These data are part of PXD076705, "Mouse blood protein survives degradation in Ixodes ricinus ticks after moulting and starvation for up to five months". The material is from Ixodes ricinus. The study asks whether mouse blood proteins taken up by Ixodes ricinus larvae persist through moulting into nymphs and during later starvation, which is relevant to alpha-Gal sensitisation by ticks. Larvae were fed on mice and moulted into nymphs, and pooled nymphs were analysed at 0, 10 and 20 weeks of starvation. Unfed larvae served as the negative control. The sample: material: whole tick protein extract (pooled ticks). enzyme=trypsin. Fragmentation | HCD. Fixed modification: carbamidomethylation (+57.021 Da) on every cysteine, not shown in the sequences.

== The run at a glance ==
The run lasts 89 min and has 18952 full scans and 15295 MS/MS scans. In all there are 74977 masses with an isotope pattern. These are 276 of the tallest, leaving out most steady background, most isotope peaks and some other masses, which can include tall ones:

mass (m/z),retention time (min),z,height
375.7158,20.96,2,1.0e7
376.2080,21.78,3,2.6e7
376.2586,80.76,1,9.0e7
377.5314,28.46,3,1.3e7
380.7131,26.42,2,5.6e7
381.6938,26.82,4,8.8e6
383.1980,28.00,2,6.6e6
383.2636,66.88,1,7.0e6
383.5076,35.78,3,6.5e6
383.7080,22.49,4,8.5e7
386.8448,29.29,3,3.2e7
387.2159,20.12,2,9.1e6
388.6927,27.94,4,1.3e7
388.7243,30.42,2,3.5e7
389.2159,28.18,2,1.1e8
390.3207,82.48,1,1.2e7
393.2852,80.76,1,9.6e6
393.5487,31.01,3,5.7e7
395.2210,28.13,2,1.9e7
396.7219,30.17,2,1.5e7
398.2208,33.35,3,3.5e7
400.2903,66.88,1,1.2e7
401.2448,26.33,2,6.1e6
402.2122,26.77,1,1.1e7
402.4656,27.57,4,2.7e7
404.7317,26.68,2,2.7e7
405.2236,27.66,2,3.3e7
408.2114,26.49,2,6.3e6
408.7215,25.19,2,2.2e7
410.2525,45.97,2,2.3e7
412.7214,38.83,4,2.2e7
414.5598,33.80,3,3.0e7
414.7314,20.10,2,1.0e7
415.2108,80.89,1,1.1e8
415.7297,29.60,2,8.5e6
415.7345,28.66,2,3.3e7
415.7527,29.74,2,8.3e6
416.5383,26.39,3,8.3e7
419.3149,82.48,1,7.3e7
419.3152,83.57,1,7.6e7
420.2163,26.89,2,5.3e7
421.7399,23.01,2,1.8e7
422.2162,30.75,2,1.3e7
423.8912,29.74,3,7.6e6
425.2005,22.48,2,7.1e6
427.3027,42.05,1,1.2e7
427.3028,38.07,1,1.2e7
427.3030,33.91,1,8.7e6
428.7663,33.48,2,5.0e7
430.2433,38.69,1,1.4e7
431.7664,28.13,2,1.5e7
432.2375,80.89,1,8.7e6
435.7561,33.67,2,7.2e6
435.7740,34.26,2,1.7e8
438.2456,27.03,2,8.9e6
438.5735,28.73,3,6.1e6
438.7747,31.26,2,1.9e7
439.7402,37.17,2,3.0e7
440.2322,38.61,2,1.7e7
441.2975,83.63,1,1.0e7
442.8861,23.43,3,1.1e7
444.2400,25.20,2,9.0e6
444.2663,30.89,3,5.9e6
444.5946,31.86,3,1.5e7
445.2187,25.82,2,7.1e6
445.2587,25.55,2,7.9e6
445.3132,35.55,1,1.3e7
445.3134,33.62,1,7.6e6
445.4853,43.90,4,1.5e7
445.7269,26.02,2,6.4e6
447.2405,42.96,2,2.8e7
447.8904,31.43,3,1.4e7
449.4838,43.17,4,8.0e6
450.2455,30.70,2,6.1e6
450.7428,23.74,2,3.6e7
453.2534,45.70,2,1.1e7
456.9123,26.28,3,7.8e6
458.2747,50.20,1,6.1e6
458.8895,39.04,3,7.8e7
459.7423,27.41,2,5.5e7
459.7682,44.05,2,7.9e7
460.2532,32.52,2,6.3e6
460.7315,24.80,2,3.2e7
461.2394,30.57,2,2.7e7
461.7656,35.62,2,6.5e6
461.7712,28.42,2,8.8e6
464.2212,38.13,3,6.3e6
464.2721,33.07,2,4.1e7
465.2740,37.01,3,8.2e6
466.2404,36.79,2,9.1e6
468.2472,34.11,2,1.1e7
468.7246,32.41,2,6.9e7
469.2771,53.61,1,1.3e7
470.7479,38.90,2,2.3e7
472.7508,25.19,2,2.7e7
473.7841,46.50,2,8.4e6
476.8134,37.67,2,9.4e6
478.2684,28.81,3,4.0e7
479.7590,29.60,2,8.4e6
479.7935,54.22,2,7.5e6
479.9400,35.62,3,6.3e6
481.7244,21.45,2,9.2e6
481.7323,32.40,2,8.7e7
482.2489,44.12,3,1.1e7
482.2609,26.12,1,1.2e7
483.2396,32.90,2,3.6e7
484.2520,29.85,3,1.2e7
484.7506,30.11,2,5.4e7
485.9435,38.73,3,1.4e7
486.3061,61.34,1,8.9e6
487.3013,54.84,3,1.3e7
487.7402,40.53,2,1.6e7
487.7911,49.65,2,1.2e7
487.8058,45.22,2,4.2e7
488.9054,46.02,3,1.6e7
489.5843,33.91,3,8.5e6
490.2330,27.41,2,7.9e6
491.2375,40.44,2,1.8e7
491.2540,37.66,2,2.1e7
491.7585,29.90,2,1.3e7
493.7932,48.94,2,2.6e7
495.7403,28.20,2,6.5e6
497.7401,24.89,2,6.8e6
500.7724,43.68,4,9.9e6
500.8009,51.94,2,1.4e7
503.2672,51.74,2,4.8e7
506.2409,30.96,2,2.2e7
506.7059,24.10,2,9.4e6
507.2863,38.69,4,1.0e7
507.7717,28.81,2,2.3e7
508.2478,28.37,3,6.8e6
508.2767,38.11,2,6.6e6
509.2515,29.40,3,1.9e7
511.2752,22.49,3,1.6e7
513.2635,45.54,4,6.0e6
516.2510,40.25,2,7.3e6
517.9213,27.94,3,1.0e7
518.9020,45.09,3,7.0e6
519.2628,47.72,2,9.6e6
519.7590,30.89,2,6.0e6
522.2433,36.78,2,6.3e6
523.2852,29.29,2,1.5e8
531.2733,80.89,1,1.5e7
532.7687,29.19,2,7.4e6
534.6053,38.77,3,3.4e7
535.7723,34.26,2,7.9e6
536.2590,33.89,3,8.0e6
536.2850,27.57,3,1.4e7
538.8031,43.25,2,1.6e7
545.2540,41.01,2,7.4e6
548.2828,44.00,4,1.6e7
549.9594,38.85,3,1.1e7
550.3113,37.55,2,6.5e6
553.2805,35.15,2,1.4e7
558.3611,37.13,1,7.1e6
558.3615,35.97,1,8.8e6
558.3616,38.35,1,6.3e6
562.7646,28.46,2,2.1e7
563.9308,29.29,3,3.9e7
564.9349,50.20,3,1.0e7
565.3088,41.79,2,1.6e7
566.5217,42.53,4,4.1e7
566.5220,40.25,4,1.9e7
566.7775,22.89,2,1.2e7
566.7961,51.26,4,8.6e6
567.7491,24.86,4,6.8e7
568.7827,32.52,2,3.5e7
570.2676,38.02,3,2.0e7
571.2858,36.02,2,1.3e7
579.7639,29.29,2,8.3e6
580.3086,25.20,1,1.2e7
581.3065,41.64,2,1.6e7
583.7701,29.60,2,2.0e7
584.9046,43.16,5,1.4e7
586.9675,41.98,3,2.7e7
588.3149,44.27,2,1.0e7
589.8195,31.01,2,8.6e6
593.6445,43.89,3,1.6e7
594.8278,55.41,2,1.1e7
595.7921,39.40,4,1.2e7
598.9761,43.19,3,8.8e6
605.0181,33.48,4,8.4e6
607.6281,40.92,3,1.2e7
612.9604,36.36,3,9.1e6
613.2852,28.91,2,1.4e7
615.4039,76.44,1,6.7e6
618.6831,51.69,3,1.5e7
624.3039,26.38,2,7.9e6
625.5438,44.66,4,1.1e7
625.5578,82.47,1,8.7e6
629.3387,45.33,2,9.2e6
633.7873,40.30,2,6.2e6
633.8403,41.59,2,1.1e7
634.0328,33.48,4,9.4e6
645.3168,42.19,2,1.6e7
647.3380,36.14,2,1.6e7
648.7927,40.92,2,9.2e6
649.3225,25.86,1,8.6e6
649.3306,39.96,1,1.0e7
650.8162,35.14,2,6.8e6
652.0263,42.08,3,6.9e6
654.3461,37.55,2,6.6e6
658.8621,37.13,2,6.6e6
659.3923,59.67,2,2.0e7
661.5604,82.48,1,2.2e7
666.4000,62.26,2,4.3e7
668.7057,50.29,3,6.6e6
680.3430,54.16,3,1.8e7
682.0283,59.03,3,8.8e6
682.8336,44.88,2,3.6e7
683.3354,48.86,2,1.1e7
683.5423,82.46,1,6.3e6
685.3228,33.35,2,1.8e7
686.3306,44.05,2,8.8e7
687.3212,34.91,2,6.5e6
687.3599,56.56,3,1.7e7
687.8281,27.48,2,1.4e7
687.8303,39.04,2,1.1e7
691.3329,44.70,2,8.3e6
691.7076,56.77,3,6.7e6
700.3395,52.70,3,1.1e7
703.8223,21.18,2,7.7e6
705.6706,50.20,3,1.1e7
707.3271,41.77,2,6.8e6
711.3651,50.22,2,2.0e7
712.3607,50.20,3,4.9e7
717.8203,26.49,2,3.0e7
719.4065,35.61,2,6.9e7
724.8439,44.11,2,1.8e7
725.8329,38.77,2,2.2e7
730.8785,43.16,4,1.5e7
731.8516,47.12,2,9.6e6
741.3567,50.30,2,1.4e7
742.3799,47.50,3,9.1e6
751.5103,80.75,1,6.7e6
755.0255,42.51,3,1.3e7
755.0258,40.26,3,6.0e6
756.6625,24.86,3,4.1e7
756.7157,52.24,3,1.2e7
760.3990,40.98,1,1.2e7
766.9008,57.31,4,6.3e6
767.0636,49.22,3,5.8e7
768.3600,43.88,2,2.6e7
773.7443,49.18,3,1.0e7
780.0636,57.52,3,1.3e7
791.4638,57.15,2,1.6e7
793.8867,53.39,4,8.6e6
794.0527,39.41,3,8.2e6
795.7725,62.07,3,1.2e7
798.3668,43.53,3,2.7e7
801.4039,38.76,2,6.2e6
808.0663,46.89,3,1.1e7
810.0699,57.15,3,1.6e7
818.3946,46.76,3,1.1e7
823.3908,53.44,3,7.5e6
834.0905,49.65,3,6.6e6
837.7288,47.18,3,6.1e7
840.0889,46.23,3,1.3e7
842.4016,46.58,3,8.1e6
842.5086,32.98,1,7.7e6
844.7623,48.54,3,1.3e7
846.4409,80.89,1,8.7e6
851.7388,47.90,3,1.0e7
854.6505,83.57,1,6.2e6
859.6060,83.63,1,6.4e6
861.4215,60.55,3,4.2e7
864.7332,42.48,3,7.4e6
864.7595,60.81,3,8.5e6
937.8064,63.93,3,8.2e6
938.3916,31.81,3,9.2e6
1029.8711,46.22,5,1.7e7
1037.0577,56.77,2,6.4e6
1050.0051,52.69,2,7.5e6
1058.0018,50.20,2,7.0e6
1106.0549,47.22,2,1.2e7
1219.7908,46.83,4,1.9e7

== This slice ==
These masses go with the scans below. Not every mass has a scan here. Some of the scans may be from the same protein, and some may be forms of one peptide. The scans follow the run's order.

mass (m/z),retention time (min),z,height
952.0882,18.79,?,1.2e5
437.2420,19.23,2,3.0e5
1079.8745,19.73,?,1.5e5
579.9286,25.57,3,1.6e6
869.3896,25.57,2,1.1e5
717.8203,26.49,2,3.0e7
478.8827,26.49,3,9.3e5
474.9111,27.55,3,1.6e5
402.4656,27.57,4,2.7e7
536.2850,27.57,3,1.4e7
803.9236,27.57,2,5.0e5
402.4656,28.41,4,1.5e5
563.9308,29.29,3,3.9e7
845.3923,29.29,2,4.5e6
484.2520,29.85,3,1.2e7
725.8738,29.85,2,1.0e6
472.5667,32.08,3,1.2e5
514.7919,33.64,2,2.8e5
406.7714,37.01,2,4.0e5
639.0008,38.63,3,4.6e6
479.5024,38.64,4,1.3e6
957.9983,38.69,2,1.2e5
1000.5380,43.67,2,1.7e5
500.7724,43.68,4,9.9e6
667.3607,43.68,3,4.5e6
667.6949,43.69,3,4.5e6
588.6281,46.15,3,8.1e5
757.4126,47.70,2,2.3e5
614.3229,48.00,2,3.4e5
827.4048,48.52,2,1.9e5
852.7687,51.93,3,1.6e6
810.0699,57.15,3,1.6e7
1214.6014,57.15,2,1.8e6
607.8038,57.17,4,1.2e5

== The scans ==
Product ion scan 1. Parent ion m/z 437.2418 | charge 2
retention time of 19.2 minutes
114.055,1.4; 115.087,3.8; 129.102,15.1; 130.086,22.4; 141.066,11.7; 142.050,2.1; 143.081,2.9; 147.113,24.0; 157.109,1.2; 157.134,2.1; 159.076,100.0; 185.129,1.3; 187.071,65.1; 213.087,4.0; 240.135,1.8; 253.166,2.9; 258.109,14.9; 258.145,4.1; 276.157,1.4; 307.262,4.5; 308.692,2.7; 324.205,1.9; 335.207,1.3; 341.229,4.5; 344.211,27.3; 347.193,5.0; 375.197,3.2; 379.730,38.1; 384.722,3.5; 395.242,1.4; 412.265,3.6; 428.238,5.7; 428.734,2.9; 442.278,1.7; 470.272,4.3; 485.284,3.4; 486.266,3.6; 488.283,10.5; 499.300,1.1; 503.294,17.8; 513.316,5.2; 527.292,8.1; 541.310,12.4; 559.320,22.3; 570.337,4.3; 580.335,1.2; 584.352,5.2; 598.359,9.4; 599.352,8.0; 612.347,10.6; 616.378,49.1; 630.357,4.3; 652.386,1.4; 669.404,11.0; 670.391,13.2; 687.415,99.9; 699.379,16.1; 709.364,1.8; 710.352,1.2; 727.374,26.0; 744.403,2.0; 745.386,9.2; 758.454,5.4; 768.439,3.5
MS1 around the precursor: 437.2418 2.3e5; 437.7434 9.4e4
Annotation: 147.11 -> y1 +K, 276.16 -> y2 +E, 347.19 -> y3 +A, 503.29 -> y4 +R, 616.38 -> y5 +L, 308.69 -> y5++, 687.42 -> y6 +A, 344.21 -> y6++, 758.45 -> y7 +A, 379.73 -> y7++, 187.07 -> b2 +DA, 258.11 -> b3 +A, 527.29 -> b5 +LR, 727.37 -> b7 +AE, 129.10 -> y1-H2O, 130.09 -> y1-NH3, 258.15 -> y2-H2O, 485.28 -> y4-H2O, 486.27 -> y4-NH3, 599.35 -> y5-NH3, 669.40 -> y6-H2O, 670.39 -> y6-NH3, 335.21 -> y6-H2O++, 709.36 -> b7-H2O, 710.35 -> b7-NH3, 159.08 -> a2, 499.30 -> a5, 699.38 -> a7, 428.24 -> precursor-H2O++, 428.73 -> precursor-NH3++, 115.09 -> internal AA-CO, 143.08 -> internal AA, 157.13 -> internal AL-CO, 185.13 -> internal AL, 341.23 -> internal ALR, 412.27 -> internal AALR, 470.27 -> internal LRAE
Sequence: DAALRAEK
Probability correct: 99%
Alternatives: none found

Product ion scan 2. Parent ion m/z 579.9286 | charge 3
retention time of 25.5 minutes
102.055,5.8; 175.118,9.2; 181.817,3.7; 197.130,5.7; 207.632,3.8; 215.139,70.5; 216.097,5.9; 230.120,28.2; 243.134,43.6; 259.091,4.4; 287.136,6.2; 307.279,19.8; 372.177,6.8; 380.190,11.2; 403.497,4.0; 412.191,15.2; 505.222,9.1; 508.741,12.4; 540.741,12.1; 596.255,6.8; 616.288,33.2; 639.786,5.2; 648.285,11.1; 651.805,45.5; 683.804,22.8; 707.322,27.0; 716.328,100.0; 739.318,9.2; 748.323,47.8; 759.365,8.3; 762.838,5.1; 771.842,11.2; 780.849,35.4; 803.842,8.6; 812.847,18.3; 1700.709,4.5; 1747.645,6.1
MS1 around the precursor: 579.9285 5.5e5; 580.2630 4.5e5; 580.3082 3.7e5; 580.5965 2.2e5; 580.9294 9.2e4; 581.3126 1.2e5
Annotation: 175.12 -> y1 +R, 412.19 -> y6++, 505.22 -> y8++ +AD, 540.74 -> y9++ +A, 648.29 -> y11++ +SQ, 683.80 -> y12++ +A, 748.32 -> y13++ +E, 812.85 -> y14++ +E, 243.13 -> b2 +LE, 372.18 -> b3 +E, 380.19 -> y6-CH4SO++, 508.74 -> y9-CH4SO++, 596.26 -> y10-NH3++, 616.29 -> y11-CH4SO++, 651.81 -> y12-CH4SO++, 716.33 -> y13-CH4SO++, 739.32 -> y13-H2O++, 780.85 -> y14-CH4SO++, 803.84 -> y14-H2O++, 215.14 -> a2, 216.10 -> internal SQ, 259.09 -> internal EE, 287.14 -> internal ASQ, 102.06 -> immonium E
Sequence: LEEASQAADESERM(ox)R
Probability correct: 99%
Alternatives: none found

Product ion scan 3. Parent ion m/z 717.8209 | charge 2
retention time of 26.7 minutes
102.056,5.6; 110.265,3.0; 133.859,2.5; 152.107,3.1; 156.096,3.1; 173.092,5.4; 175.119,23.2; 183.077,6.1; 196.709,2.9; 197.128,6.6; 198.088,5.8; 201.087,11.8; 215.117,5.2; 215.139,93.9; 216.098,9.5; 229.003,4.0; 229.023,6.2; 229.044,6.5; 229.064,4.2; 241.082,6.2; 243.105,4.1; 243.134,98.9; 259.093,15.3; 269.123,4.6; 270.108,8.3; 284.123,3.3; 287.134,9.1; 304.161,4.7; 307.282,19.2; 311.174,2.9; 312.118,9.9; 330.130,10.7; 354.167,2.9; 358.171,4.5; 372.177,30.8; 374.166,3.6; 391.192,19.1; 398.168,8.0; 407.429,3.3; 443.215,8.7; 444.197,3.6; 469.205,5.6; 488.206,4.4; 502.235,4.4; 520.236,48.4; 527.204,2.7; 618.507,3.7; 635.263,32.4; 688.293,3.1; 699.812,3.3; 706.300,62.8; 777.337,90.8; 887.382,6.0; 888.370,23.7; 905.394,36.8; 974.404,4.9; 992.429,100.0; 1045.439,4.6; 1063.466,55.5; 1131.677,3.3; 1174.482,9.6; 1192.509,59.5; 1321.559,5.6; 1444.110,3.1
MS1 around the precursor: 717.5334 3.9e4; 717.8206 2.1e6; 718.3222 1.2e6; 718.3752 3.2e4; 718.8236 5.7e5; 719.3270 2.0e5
Compared with scan 2, this peptide measures about 303.14 Da lighter. The peaks in common include that scan's b2, b3 and y1.
Annotation: 175.12 -> y1 +R, 304.16 -> y2 +E, 391.19 -> y3 +S, 520.24 -> y4 +E, 635.26 -> y5 +D, 706.30 -> y6 +A, 777.34 -> y7 +A, 905.39 -> y8 +Q, 992.43 -> y9 +S, 1063.47 -> y10 +A, 1192.51 -> y11 +E, 1321.56 -> y12 +E, 243.13 -> b2 +LE, 372.18 -> b3 +E, 443.22 -> b4 +A, 287.13 -> y2-NH3, 374.17 -> y3-NH3, 688.29 -> y6-H2O, 887.38 -> y8-H2O, 888.37 -> y8-NH3, 444.20 -> y8-H2O++, 488.21 -> y9-NH3++, 354.17 -> b3-H2O, 215.14 -> a2, 173.09 -> internal EA-CO, 183.08 -> internal EA-H2O, 198.09 -> internal SQ-H2O, 201.09 -> internal EA, 216.10 -> internal SQ, 241.08 -> internal EE-H2O, 259.09 -> internal EE, 312.12 -> internal EEA-H2O, 330.13 -> internal EEA, 358.17 -> internal ASQA, 102.06 -> immonium E
Sequence: LEEASQAADESER
Probability correct: 99%
Alternatives: none found

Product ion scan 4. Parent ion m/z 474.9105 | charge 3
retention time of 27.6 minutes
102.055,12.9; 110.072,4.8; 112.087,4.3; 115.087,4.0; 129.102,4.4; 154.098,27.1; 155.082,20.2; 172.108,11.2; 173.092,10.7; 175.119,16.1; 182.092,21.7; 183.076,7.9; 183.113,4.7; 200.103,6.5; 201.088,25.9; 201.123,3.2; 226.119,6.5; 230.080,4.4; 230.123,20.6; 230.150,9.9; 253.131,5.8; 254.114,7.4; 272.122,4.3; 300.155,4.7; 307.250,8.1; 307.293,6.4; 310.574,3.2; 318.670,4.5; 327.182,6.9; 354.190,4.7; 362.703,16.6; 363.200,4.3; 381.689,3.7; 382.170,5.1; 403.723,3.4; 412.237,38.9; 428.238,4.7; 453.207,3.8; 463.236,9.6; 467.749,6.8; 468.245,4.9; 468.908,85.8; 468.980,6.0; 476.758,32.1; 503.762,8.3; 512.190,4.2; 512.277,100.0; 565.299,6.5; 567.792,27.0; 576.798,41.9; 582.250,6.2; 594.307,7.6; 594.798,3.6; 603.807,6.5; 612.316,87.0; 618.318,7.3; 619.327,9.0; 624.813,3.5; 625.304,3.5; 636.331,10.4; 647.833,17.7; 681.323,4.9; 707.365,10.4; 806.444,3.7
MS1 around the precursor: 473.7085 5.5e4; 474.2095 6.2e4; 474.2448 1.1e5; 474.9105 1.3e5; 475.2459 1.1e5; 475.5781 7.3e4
Annotation: 175.12 -> y1 +R, 327.18 -> y5++, 362.70 -> y6++ +A, 412.24 -> y7++ +V, 476.76 -> y8++ +E, 512.28 -> y9++ +A, 576.80 -> y10++ +E, 612.32 -> y11++ +A, 647.83 -> y12++ +A, 200.10 -> b2 +QA, 624.81 -> b12++, 428.24 -> y3-NH3, 565.30 -> y4-NH3, 636.33 -> y5-NH3, 318.67 -> y5-NH3++, 707.37 -> y6-NH3, 354.19 -> y6-NH3++, 806.44 -> y7-NH3, 403.72 -> y7-NH3++, 467.75 -> y8-H2O++, 468.25 -> y8-NH3++, 503.76 -> y9-NH3++, 567.79 -> y10-H2O++, 603.81 -> y11-NH3++, 182.09 -> b2-H2O, 183.08 -> b2-NH3, 253.13 -> b3-H2O, 254.11 -> b3-NH3, 382.17 -> b4-H2O, 453.21 -> b5-H2O, 582.25 -> b6-H2O, 681.32 -> b7-H2O, 172.11 -> a2, 468.91 -> precursor-H2O+++, 173.09 -> internal AE-CO, 201.09 -> internal AE, 300.16 -> internal AEV, 102.06 -> immonium E, 110.07 -> immonium H, 112.09 -> immonium R-NH3
Sequence: QAAEAEVAAHNRR
Probability correct: 99%
Alternatives: none found

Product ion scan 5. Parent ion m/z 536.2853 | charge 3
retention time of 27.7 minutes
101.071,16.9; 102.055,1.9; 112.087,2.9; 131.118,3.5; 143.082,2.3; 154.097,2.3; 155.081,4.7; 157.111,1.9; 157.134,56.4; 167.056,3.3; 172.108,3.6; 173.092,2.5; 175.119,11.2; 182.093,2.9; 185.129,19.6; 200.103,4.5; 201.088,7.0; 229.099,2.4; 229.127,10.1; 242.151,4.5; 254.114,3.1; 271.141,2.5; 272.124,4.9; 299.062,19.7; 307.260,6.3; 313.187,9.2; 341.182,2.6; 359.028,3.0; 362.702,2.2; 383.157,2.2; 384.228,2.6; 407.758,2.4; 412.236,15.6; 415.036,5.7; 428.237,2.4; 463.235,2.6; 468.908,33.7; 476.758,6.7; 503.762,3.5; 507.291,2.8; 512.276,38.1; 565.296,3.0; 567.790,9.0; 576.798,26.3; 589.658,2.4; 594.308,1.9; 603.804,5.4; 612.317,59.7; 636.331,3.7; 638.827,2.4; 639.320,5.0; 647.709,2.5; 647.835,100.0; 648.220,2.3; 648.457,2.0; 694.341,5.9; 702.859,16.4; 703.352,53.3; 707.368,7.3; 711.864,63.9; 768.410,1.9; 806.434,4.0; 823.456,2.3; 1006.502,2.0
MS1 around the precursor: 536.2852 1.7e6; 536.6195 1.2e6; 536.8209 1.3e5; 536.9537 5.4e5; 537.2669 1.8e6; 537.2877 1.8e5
Compared with scan 4, this peptide measures about 184.12 Da heavier. The two peak together, so the shorter may have broken off the longer in the ion source. Shared peaks include scan 4's y1, y6++, y7++, y8++, y9++, y10++, y11++ and y12++. Moved by the same mass: that scan's b2 to 384.23 (b4 here).
Annotation: 175.12 -> y1 +R, 362.70 -> y6++, 412.24 -> y7++ +V, 476.76 -> y8++ +E, 512.28 -> y9++ +A, 576.80 -> y10++ +E, 612.32 -> y11++ +A, 647.84 -> y12++ +A, 711.86 -> y13++ +Q, 768.41 -> y14++ +L, 185.13 -> b2 +AL, 313.19 -> b3 +Q, 384.23 -> b4 +A, 428.24 -> y3-NH3, 565.30 -> y4-NH3, 636.33 -> y5-NH3, 707.37 -> y6-NH3, 806.43 -> y7-NH3, 503.76 -> y9-NH3++, 567.79 -> y10-H2O++, 603.80 -> y11-NH3++, 639.32 -> y12-NH3++, 702.86 -> y13-H2O++, 703.35 -> y13-NH3++, 157.13 -> a2, 143.08 -> internal AA, 172.11 -> internal QA-CO, 173.09 -> internal AE-CO, 200.10 -> internal QA, 201.09 -> internal AE, 242.15 -> internal LQ, 254.11 -> internal AAE-H2O, 271.14 -> internal QAA, 272.12 -> internal AAE, 101.07 -> immonium Q, 102.06 -> immonium E, 112.09 -> immonium R-NH3
Sequence: ALQAAEAEVAAHNRR
Probability correct: 99%
Alternatives: none found

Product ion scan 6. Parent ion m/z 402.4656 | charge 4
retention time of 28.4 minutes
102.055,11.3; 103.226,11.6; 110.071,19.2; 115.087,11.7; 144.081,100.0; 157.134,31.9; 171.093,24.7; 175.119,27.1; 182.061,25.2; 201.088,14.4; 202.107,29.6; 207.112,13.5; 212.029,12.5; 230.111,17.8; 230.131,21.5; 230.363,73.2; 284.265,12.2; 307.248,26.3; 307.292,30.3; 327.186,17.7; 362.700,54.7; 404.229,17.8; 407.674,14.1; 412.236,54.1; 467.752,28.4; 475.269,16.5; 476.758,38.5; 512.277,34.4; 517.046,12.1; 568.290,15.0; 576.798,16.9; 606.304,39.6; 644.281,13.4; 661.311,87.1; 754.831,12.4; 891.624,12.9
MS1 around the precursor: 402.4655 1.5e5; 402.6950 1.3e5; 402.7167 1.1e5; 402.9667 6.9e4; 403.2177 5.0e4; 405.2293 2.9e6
Same neutral mass as scan 5, at another charge. Shared peaks include that scan's y1, y6++, y7++, y8++, y9++ and y10++.
Annotation: 175.12 -> y1 +R, 327.19 -> y5++, 362.70 -> y6++ +A, 412.24 -> y7++ +V, 476.76 -> y8++ +E, 512.28 -> y9++ +A, 576.80 -> y10++ +E, 467.75 -> y8-H2O++, 568.29 -> y10-NH3++, 157.13 -> a2, 102.06 -> immonium E, 110.07 -> immonium H
Sequence: ALQAAEAEVAAHNRR
Probability correct: 99%
Alternatives: none found

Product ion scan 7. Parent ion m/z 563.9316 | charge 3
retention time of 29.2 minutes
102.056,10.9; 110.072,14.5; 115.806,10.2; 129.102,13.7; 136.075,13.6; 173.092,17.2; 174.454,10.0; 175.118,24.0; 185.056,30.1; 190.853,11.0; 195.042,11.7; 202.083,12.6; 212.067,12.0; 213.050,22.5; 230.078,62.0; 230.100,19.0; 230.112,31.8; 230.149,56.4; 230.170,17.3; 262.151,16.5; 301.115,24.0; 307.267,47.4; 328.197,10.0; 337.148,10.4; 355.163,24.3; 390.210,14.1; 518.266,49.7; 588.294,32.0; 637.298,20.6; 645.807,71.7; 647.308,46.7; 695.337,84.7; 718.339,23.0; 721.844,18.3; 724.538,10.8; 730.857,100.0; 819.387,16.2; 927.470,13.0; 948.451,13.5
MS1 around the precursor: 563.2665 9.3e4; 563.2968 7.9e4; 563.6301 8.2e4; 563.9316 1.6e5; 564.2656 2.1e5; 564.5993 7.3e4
Annotation: 175.12 -> y1 +R, 262.15 -> y2 +S, 390.21 -> y3 +Q, 518.27 -> y4 +Q, 647.31 -> y5 +E, 718.34 -> y6 +A, 819.39 -> y7 +T, 948.45 -> y8 +E, 588.29 -> y10++ +RA, 645.81 -> y11++ +D, 695.34 -> y12++ +V, 730.86 -> y13++ +A, 230.08 -> b2 +DN, 301.12 -> b3 +A, 637.30 -> y11-NH3++, 721.84 -> y13-H2O++, 212.07 -> b2-H2O, 213.05 -> b2-NH3, 202.08 -> a2, 173.09 -> internal TA, 102.06 -> immonium E
Sequence: DNAVDRAETAEQQSR
Probability correct: 99%
Alternatives: none found

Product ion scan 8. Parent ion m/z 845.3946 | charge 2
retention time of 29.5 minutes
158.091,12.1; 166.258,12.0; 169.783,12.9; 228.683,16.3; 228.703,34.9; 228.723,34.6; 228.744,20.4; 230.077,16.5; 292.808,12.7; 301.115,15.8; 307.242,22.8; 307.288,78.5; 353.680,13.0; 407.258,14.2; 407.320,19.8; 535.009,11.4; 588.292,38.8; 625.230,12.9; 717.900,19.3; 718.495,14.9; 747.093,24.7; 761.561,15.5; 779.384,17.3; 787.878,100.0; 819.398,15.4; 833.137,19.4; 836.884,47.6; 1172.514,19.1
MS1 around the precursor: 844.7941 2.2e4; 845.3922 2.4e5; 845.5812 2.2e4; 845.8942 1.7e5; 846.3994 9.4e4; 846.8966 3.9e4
Same neutral mass as scan 7, in a different charge state and at about the same time. Shared peaks include that scan's b2, b3, y7 and y10++.
Annotation: 819.40 -> y7, 588.29 -> y10++ +RAE, 787.88 -> y14++, 230.08 -> b2 +DN, 301.12 -> b3 +A, 1172.51 -> b11, 158.09 -> y1-NH3, 836.88 -> precursor-NH3++
Sequence: DNAVDRAETAEQQSR
Probability correct: 90%
Alternatives: none found

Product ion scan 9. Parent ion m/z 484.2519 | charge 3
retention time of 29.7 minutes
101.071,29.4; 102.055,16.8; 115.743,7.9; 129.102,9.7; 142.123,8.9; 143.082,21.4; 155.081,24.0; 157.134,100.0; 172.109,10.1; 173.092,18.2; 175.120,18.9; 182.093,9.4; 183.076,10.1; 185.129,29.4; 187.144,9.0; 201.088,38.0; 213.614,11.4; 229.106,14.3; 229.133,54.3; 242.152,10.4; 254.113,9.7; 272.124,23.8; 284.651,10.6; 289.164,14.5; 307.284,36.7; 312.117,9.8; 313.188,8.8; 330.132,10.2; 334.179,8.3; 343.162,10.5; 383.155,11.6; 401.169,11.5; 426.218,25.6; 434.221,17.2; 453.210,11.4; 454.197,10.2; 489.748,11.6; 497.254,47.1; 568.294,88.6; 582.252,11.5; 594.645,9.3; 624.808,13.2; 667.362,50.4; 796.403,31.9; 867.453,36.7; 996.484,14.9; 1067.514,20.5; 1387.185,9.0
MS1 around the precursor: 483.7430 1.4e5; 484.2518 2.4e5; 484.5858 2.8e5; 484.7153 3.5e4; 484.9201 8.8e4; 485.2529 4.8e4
Relative to scan 6, the neutral mass is about 156.10 Da lighter. The peaks in common include that scan's y1. Shifted by that mass, divided by the ion's charge: that scan's y6++ to 284.65 (y5++ here), y7++ to 334.18 (y6++ here), y9++ to 434.22 (y8++ here).
Annotation: 175.12 -> y1 +R, 289.16 -> y2 +N, 426.22 -> y3 +H, 213.61 -> y3++, 497.25 -> y4 +A, 568.29 -> y5 +A, 284.65 -> y5++, 667.36 -> y6 +V, 334.18 -> y6++, 796.40 -> y7 +E, 867.45 -> y8 +A, 434.22 -> y8++, 996.48 -> y9 +E, 1067.51 -> y10 +A, 185.13 -> b2 +AL, 313.19 -> b3 +Q, 489.75 -> y9-H2O++, 624.81 -> y12-H2O++, 157.13 -> a2, 143.08 -> internal AA, 173.09 -> internal AE-CO, 183.08 -> internal AE-H2O, 201.09 -> internal AE, 242.15 -> internal LQ, 254.11 -> internal AAE-H2O, 272.12 -> internal AAE, 312.12 -> internal EAE-H2O, 330.13 -> internal EAE, 343.16 -> internal AAEA, 401.17 -> internal AEAE, 101.07 -> immonium Q, 102.06 -> immonium E
Sequence: ALQAAEAEVAAHNR
Probability correct: 99%
Alternatives: none found

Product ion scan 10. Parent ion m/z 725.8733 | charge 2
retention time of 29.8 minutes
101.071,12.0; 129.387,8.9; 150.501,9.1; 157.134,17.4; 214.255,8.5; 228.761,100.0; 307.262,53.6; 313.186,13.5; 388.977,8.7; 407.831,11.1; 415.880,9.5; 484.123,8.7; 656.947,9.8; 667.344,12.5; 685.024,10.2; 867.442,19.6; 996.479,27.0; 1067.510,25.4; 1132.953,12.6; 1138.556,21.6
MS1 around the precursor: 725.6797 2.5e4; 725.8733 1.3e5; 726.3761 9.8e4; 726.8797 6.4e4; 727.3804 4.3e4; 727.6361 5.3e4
Same neutral mass as scan 9, at another charge and at about the same time. Shared peaks include that scan's b3, y8, y9 and y10.
Annotation: 867.44 -> y8, 996.48 -> y9 +E, 1067.51 -> y10 +A, 1138.56 -> y11 +A, 313.19 -> b3 +ALQ, 157.13 -> a2, 101.07 -> immonium Q
Sequence: ALQAAEAEVAAHNR
Probability correct: 90%
Alternatives: none found

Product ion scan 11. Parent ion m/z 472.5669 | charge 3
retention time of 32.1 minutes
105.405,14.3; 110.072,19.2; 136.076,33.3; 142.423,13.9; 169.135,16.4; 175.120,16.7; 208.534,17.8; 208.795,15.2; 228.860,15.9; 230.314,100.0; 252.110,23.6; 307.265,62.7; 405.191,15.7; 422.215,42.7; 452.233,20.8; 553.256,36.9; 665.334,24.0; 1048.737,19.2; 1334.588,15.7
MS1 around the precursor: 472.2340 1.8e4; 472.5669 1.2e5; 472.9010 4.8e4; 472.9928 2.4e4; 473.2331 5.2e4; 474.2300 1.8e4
Annotation: 175.12 -> y1 +R, 452.23 -> y3 +NY, 665.33 -> y5 +NV, 252.11 -> b2 +NH, 422.22 -> b4 +GI, 553.26 -> b5 +M, 405.19 -> b4-NH3, 110.07 -> immonium H, 136.08 -> immonium Y
Sequence: NHGIMPTNVNYR
Probability correct: 99%
Alternatives: none found

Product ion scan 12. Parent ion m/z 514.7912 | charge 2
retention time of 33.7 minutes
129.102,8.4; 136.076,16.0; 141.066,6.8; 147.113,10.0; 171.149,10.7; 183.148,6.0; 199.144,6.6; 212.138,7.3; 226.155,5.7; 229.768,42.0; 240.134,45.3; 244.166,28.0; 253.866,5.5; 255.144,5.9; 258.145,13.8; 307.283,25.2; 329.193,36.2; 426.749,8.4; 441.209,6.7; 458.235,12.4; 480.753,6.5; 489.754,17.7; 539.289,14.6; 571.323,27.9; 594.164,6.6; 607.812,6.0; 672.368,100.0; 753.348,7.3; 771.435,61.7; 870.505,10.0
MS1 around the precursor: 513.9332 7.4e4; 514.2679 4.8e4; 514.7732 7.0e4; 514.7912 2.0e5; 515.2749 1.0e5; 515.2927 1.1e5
Annotation: 329.19 -> y3 +GPR, 458.24 -> y4 +E, 571.32 -> y5 +I, 672.37 -> y6 +T, 771.44 -> y7 +V, 870.51 -> y8 +V, 258.15 -> b3 +GTV, 255.14 -> y2-NH3, 441.21 -> y4-NH3, 426.75 -> y8-H2O++, 141.07 -> b2-H2O, 240.13 -> b3-H2O, 171.15 -> internal VV-CO, 199.14 -> internal VV
Sequence: GTVVTIEGPR
Probability correct: 99%
Alternatives: none found

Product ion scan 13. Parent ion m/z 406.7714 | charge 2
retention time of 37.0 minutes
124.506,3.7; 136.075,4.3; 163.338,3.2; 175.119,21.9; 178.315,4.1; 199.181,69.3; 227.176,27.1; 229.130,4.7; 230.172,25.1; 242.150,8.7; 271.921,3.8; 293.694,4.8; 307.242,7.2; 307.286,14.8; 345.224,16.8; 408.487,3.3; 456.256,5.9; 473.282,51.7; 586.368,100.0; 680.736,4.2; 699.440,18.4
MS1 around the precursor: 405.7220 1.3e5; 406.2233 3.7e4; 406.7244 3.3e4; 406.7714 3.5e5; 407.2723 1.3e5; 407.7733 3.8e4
Annotation: 175.12 -> y1 +R, 345.22 -> y3 +VA, 473.28 -> y4 +Q, 586.37 -> y5 +I, 227.18 -> b2 +LL, 229.13 -> y2-NH3, 456.26 -> y4-NH3, 199.18 -> a2, 242.15 -> internal IQ
Sequence: LLIQVAR
Probability correct: 99%
Alternatives: none found

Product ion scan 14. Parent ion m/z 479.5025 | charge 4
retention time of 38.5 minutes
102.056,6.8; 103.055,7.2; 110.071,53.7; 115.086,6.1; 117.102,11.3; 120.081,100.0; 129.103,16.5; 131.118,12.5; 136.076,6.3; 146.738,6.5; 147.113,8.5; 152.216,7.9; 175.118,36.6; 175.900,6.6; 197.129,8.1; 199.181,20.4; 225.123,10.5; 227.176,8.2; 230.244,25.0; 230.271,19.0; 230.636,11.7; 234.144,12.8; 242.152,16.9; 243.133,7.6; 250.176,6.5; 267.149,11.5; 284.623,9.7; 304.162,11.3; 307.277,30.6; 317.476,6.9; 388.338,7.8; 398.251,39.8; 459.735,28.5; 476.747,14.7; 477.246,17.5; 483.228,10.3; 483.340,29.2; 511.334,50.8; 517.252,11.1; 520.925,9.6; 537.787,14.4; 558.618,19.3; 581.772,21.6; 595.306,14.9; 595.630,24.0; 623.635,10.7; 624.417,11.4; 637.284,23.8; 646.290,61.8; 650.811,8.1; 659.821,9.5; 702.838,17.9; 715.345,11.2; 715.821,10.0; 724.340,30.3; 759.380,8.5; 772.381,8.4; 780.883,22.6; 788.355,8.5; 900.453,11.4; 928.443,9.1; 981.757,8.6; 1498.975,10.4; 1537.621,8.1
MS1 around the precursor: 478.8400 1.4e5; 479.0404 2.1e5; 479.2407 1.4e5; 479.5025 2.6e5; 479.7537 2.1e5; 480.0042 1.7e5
Annotation: 175.12 -> y1 +R, 304.16 -> y2 +E, 459.74 -> y7++, 517.25 -> y8++ +D, 581.77 -> y9++ +E, 646.29 -> y10++ +E, 702.84 -> y11++ +L, 759.38 -> y12++ +L, 398.25 -> b3 +RIQ, 511.33 -> b4 +L, 624.42 -> b5 +L, 788.36 -> y6-NH3, 900.45 -> y7-H2O, 637.28 -> y10-H2O++, 483.34 -> a4, 102.06 -> immonium E
Sequence: RIQLLEEDLERSEER
Probability correct: 99%
Alternatives: none found

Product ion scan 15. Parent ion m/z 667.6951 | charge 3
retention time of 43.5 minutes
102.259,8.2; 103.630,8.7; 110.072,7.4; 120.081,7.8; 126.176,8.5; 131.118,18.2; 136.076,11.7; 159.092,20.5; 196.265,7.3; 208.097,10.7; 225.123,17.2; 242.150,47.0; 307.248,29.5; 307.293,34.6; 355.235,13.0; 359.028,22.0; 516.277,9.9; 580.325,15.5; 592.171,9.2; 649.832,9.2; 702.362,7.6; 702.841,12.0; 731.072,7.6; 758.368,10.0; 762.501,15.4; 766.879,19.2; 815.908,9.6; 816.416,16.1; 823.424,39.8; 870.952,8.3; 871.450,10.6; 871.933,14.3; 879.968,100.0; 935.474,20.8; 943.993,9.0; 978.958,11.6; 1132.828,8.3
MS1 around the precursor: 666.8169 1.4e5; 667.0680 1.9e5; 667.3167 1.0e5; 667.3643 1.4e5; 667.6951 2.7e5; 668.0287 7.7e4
Annotation: 580.33 -> y9++, 702.36 -> y11++ +ED, 766.88 -> y12++ +E, 823.42 -> y13++ +L, 879.97 -> y14++ +L, 943.99 -> y15++ +Q, 242.15 -> b2 +IQ, 355.24 -> b3 +L, 870.95 -> b14++, 758.37 -> y12-NH3++, 871.45 -> y14-NH3++, 935.47 -> y15-NH3++, 225.12 -> b2-NH3
Sequence: IQLLEEDLERSEERLK isolated at M+1
Probability correct: 90%
Alternatives: none found

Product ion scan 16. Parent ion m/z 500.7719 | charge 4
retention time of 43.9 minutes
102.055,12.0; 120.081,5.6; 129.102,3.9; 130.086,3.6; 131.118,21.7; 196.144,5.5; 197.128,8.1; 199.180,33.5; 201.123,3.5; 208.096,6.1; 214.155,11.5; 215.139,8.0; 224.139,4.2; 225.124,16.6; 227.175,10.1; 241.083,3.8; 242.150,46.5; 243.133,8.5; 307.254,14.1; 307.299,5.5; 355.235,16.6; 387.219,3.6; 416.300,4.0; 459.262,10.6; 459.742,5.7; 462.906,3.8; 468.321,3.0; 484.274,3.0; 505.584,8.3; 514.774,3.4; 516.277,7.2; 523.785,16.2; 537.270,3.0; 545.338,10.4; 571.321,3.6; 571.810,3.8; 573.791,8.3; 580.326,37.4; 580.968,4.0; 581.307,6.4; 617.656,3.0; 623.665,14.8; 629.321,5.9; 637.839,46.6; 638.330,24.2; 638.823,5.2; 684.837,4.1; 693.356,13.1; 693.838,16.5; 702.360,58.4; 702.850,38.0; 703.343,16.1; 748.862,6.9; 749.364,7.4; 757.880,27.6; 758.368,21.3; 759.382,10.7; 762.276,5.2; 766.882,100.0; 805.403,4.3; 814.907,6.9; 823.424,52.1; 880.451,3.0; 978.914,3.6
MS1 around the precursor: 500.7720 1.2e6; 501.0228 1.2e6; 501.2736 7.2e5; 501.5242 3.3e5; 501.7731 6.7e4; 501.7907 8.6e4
Annotation: 416.30 -> y3 +RLK, 545.34 -> y4 +E, 459.26 -> y7++ +RSE, 523.79 -> y8++ +E, 580.33 -> y9++ +L, 387.22 -> y9+++, 637.84 -> y10++ +D, 702.36 -> y11++ +E, 766.88 -> y12++ +E, 823.42 -> y13++ +L, 242.15 -> b2 +IQ, 355.24 -> b3 +L, 468.32 -> b4 +L, 580.97 -> b14+++, 129.10 -> y1-H2O, 130.09 -> y1-NH3, 514.77 -> y8-H2O++, 571.32 -> y9-H2O++, 571.81 -> y9-NH3++, 629.32 -> y10-NH3++, 693.36 -> y11-H2O++, 757.88 -> y12-H2O++, 758.37 -> y12-NH3++, 814.91 -> y13-NH3++, 224.14 -> b2-H2O, 225.12 -> b2-NH3, 214.16 -> a2, 199.18 -> internal LL-CO, 215.14 -> internal LE-CO, 227.18 -> internal LL, 243.13 -> internal LE, 484.27 -> internal QLLE, 102.06 -> immonium E, 581.31 -> b14+++ iso1
Sequence: IQLLEEDLERSEERLK
Probability correct: 99%
Alternatives: none found

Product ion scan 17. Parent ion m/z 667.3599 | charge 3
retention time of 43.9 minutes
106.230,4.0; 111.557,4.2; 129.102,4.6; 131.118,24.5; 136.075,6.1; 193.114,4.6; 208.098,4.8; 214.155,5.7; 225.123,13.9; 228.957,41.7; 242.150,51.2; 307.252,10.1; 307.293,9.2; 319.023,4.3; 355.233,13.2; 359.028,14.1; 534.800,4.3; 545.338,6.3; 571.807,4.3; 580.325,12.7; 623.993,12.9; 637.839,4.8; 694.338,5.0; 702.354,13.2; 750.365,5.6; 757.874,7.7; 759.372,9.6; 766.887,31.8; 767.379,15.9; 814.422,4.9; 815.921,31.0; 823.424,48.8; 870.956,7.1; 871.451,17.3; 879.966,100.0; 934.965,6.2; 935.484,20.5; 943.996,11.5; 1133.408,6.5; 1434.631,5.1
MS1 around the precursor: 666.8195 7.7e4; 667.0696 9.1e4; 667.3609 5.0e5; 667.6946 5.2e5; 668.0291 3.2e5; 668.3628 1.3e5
The same neutral mass as scan 16, at another charge and at about the same time. Shared peaks include that scan's b2, b3, y4, y9++, y10++, y11++, y12++ and y13++.
Annotation: 545.34 -> y4, 580.33 -> y9++, 637.84 -> y10++ +D, 702.35 -> y11++ +E, 766.89 -> y12++ +E, 823.42 -> y13++ +L, 879.97 -> y14++ +L, 944.00 -> y15++ +Q, 242.15 -> b2 +IQ, 355.23 -> b3 +L, 129.10 -> y1-H2O, 571.81 -> y9-NH3++, 757.87 -> y12-H2O++, 814.42 -> y13-H2O++, 871.45 -> y14-NH3++, 935.48 -> y15-NH3++, 225.12 -> b2-NH3, 214.16 -> a2
Sequence: IQLLEEDLERSEERLK
Probability correct: 99%
Alternatives: none found

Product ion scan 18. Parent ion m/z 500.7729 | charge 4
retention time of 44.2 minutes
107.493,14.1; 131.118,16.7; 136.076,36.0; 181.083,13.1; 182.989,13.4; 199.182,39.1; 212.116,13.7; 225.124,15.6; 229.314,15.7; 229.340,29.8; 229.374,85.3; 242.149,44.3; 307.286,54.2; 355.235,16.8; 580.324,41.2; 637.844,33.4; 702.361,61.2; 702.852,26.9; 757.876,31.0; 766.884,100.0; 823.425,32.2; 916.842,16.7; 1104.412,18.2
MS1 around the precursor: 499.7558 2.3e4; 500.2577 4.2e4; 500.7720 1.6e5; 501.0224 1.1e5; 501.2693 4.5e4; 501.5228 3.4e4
Same precursor as scan 16 and at about the same time. Shared peaks include scan 16's b2, b3, y9++, y10++, y11++, y12++ and y13++.
Annotation: 580.32 -> y9++, 637.84 -> y10++ +D, 702.36 -> y11++ +E, 766.88 -> y12++ +E, 823.43 -> y13++ +L, 242.15 -> b2 +IQ, 355.24 -> b3 +L, 757.88 -> y12-H2O++, 225.12 -> b2-NH3
Sequence: IQLLEEDLERSEERLK
Probability correct: 90%
Alternatives: none found

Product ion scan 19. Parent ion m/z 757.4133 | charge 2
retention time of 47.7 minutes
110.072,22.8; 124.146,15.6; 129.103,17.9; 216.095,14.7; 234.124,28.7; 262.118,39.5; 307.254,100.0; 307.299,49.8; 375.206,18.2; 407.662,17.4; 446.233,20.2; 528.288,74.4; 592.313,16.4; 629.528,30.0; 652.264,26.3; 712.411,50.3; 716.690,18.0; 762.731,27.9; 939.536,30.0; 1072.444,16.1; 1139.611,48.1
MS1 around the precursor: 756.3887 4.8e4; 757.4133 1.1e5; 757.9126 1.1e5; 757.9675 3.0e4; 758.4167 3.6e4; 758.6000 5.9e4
Annotation: 528.29 -> y4, 712.41 -> y6 +AL, 939.54 -> y8 +NL, 1139.61 -> y10 +AE, 262.12 -> b2 +NF, 375.21 -> b3 +I, 446.23 -> b4 +A, 234.12 -> a2
Sequence: NFIAENLALPQQR
Probability correct: 99%
Alternatives: none found

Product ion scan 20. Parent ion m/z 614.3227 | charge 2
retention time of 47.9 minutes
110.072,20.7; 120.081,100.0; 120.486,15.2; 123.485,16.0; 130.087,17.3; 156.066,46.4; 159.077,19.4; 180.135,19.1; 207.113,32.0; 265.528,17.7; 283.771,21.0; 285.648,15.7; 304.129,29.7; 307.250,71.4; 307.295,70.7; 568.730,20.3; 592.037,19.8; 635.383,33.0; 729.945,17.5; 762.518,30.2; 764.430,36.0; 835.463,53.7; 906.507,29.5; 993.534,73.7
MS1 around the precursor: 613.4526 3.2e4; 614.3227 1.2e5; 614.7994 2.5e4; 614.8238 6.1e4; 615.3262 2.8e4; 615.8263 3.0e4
Annotation: 635.38 -> y5, 764.43 -> y6 +E, 835.46 -> y7 +A, 906.51 -> y8 +A, 993.53 -> y9 +S, 304.13 -> b3-H2O, 207.11 -> a2, 159.08 -> internal SA, 120.08 -> immonium F
Sequence: FSSAAESILFR
Probability correct: 99%
Alternatives: none found

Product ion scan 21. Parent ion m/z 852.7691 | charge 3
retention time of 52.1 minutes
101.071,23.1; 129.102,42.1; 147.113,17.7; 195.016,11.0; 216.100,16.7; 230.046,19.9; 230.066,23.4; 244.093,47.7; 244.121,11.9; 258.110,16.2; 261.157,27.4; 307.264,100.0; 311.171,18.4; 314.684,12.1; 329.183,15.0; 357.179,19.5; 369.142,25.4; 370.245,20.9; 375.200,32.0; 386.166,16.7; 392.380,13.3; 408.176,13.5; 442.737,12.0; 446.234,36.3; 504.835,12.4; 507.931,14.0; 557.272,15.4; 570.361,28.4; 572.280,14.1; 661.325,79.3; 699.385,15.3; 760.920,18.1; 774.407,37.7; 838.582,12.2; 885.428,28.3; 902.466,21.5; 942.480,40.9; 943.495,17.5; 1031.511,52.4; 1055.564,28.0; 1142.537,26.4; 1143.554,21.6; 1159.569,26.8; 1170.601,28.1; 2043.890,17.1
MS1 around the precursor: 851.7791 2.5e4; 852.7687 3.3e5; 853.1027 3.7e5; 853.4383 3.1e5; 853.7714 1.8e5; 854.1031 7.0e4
Annotation: 147.11 -> y1 +K, 261.16 -> y2 +N, 375.20 -> y3 +N, 446.23 -> y4 +A, 661.33 -> y6 +SQ, 774.41 -> y7 +L, 902.47 -> y8 +Q, 1031.51 -> y9 +E, 1159.57 -> y10 +Q, 370.25 -> b3 +KIQ, 570.36 -> b5 +SI, 942.48 -> b8 +ENE, 1055.56 -> b9 +L, 1170.60 -> b10 +D, 129.10 -> y1-H2O, 557.27 -> y5-NH3, 442.74 -> y8-H2O++, 1142.54 -> y10-NH3, 216.10 -> internal QS, 244.09 -> internal EN, 258.11 -> internal QE, 311.17 -> internal IQS-H2O, 329.18 -> internal IQS, 357.18 -> internal IEN, 386.17 -> internal QEQ, 101.07 -> immonium Q
Sequence: KIQSIENELDQVQEQLSQANNK
Probability correct: 99%
Alternatives: none found

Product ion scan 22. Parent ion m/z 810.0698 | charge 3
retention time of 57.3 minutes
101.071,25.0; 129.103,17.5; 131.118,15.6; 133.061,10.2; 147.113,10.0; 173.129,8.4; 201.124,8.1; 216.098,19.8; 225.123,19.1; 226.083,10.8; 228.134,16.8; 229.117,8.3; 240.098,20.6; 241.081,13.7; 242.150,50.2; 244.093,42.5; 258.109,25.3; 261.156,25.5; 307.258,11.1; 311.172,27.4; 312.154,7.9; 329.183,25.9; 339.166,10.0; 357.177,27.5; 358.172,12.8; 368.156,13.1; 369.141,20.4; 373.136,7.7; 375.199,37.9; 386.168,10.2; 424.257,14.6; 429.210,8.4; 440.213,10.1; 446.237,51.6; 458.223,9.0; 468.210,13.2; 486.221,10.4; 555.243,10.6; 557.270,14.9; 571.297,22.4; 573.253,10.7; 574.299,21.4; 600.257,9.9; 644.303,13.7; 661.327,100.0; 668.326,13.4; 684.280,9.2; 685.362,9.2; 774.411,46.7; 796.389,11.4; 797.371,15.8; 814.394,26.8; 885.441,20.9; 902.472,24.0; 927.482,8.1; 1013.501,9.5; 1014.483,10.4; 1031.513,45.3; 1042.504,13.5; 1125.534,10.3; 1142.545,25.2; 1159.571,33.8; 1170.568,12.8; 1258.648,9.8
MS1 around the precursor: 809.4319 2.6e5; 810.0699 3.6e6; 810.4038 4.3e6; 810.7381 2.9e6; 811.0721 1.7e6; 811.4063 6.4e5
Against scan 21, this peptide measures about 128.10 Da lighter. Shared peaks include that scan's y2, y3, y4, y6, y7, y8, y9 and y10. Moved by the same mass: scan 21's b3 to 242.15 (b2 here), b8 to 814.39 (b7 here), b9 to 927.48 (b8 here), b10 to 1042.50 (b9 here).
Annotation: 147.11 -> y1 +K, 261.16 -> y2 +N, 375.20 -> y3 +N, 446.24 -> y4 +A, 574.30 -> y5 +Q, 661.33 -> y6 +S, 774.41 -> y7 +L, 902.47 -> y8 +Q, 1031.51 -> y9 +E, 1159.57 -> y10 +Q, 1258.65 -> y11 +V, 242.15 -> b2 +IQ, 329.18 -> b3 +S, 814.39 -> b7, 927.48 -> b8 +L, 1042.50 -> b9 +D, 1170.57 -> b10 +Q, 129.10 -> y1-H2O, 358.17 -> y3-NH3, 429.21 -> y4-NH3, 557.27 -> y5-NH3, 644.30 -> y6-NH3, 885.44 -> y8-NH3, 1013.50 -> y9-H2O, 1014.48 -> y9-NH3, 1142.55 -> y10-NH3, 225.12 -> b2-NH3, 311.17 -> b3-H2O, 312.15 -> b3-NH3, 424.26 -> b4-H2O, 668.33 -> b6-NH3, 796.39 -> b7-H2O, 797.37 -> b7-NH3, 173.13 -> internal SI-CO, 201.12 -> internal SI, 216.10 -> internal QS, 226.08 -> internal EN-H2O, 228.13 -> internal QV, 229.12 -> internal LD, 240.10 -> internal QE-H2O, 244.09 -> internal EN, 258.11 -> internal QE, 339.17 -> internal IEN-H2O, 357.18 -> internal IEN, 368.16 -> internal QEQ-H2O, 373.14 -> internal ENE, 386.17 -> internal QEQ, 458.22 -> internal QSIE, 486.22 -> internal IENE, 101.07 -> immonium Q
Sequence: IQSIENELDQVQEQLSQANNK
Probability correct: 99%
Alternatives: none found

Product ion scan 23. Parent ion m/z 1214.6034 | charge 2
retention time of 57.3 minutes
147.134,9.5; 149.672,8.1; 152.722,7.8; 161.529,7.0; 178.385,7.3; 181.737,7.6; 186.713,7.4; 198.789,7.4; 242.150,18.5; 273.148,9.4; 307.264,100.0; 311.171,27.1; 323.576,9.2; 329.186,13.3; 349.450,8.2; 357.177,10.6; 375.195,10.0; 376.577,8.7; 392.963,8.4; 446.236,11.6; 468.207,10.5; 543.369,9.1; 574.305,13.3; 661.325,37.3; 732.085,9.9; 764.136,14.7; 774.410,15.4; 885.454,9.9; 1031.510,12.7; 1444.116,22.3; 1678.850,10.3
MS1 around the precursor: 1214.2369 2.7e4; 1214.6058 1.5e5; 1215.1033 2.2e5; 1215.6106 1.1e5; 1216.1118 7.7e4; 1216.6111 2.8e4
The same neutral mass as scan 22, in a different charge state and at about the same time. The peaks in common include scan 22's b2, b3, y3, y4, y6, y7 and y9.
Annotation: 375.20 -> y3 +NNK, 446.24 -> y4 +A, 661.33 -> y6 +SQ, 774.41 -> y7 +L, 1031.51 -> y9 +EQ, 242.15 -> b2 +IQ, 329.19 -> b3 +S, 311.17 -> b3-H2O, 357.18 -> internal IEN
Sequence: IQSIENELDQVQEQLSQANNK
Probability correct: 90%
Alternatives: none found

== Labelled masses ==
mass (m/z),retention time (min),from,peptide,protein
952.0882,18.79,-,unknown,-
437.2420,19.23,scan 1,DAALRAEK,Tropomyosin (V5HS41)
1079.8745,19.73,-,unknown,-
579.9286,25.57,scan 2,LEEASQAADESERM(ox)R,Tropomyosin (V5HS41)
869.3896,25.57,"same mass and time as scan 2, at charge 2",LEEASQAADESERM(ox)R,Tropomyosin (V5HS41)
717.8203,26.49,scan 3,LEEASQAADESER,Tropomyosin (V5HS41)
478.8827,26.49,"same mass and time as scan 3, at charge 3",LEEASQAADESER,Tropomyosin (V5HS41)
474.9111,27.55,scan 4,QAAEAEVAAHNRR,Tropomyosin (V5HS41)
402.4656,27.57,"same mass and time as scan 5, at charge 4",ALQAAEAEVAAHNRR,Tropomyosin (V5HS41)
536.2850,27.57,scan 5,ALQAAEAEVAAHNRR,Tropomyosin (V5HS41)
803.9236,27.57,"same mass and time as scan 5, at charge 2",ALQAAEAEVAAHNRR,Tropomyosin (V5HS41)
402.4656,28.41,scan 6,ALQAAEAEVAAHNRR,Tropomyosin (V5HS41)
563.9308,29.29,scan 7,DNAVDRAETAEQQSR,Tropomyosin (V5HS41)
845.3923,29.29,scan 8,DNAVDRAETAEQQSR,Tropomyosin (V5HS41)
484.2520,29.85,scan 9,ALQAAEAEVAAHNR,Tropomyosin (V5HS41)
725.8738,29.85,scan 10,ALQAAEAEVAAHNR,Tropomyosin (V5HS41)
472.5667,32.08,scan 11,NHGIMPTNVNYR,Putative methylthioadenosine phosphorylase mtap (A0A6B0V740)
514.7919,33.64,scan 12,GTVVTIEGPR,Putative methylthioadenosine phosphorylase mtap (A0A6B0V740)
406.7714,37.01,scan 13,LLIQVAR,Putative methylthioadenosine phosphorylase mtap (A0A6B0V740)
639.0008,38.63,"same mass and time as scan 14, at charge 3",RIQLLEEDLERSEER,Tropomyosin (V5HS41)
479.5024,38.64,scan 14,RIQLLEEDLERSEER,Tropomyosin (V5HS41)
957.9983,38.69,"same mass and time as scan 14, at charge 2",RIQLLEEDLERSEER,Tropomyosin (V5HS41)
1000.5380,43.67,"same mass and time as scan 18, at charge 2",IQLLEEDLERSEERLK,Tropomyosin (V5HS41)
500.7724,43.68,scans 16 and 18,IQLLEEDLERSEERLK,Tropomyosin (V5HS41)
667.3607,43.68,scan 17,IQLLEEDLERSEERLK,Tropomyosin (V5HS41)
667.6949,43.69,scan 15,IQLLEEDLERSEERLK isolated at M+1,Tropomyosin (V5HS41)
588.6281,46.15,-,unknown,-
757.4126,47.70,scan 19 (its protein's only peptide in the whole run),NFIAENLALPQQR,D-dopachrome decarboxylase (A0A0K8RCP6) (rests on one peptide)
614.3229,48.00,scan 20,FSSAAESILFR,Putative methylthioadenosine phosphorylase mtap (A0A6B0V740)
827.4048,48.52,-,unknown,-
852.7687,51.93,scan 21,KIQSIENELDQVQEQLSQANNK,Tropomyosin (V5HS41)
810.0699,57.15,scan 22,IQSIENELDQVQEQLSQANNK,Tropomyosin (V5HS41)
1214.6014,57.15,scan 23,IQSIENELDQVQEQLSQANNK,Tropomyosin (V5HS41)
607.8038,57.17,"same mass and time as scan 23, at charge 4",IQSIENELDQVQEQLSQANNK,Tropomyosin (V5HS41)

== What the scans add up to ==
- Scans 1, 2, 3, 4, 5, 6, 7, 8, 9, 10, 14, 15, 16, 17, 18, 21, 22 and 23: 11 peptides of Tropomyosin (V5HS41). These scans cover residues 16-38, 49-70, 78-108 and 114-128 of its 285 residues.
- Scans 11, 12, 13 and 20: 4 peptides of Putative methylthioadenosine phosphorylase mtap (A0A6B0V740). These scans cover residues 94-105, 181-187 and 197-217 of its 310 residues.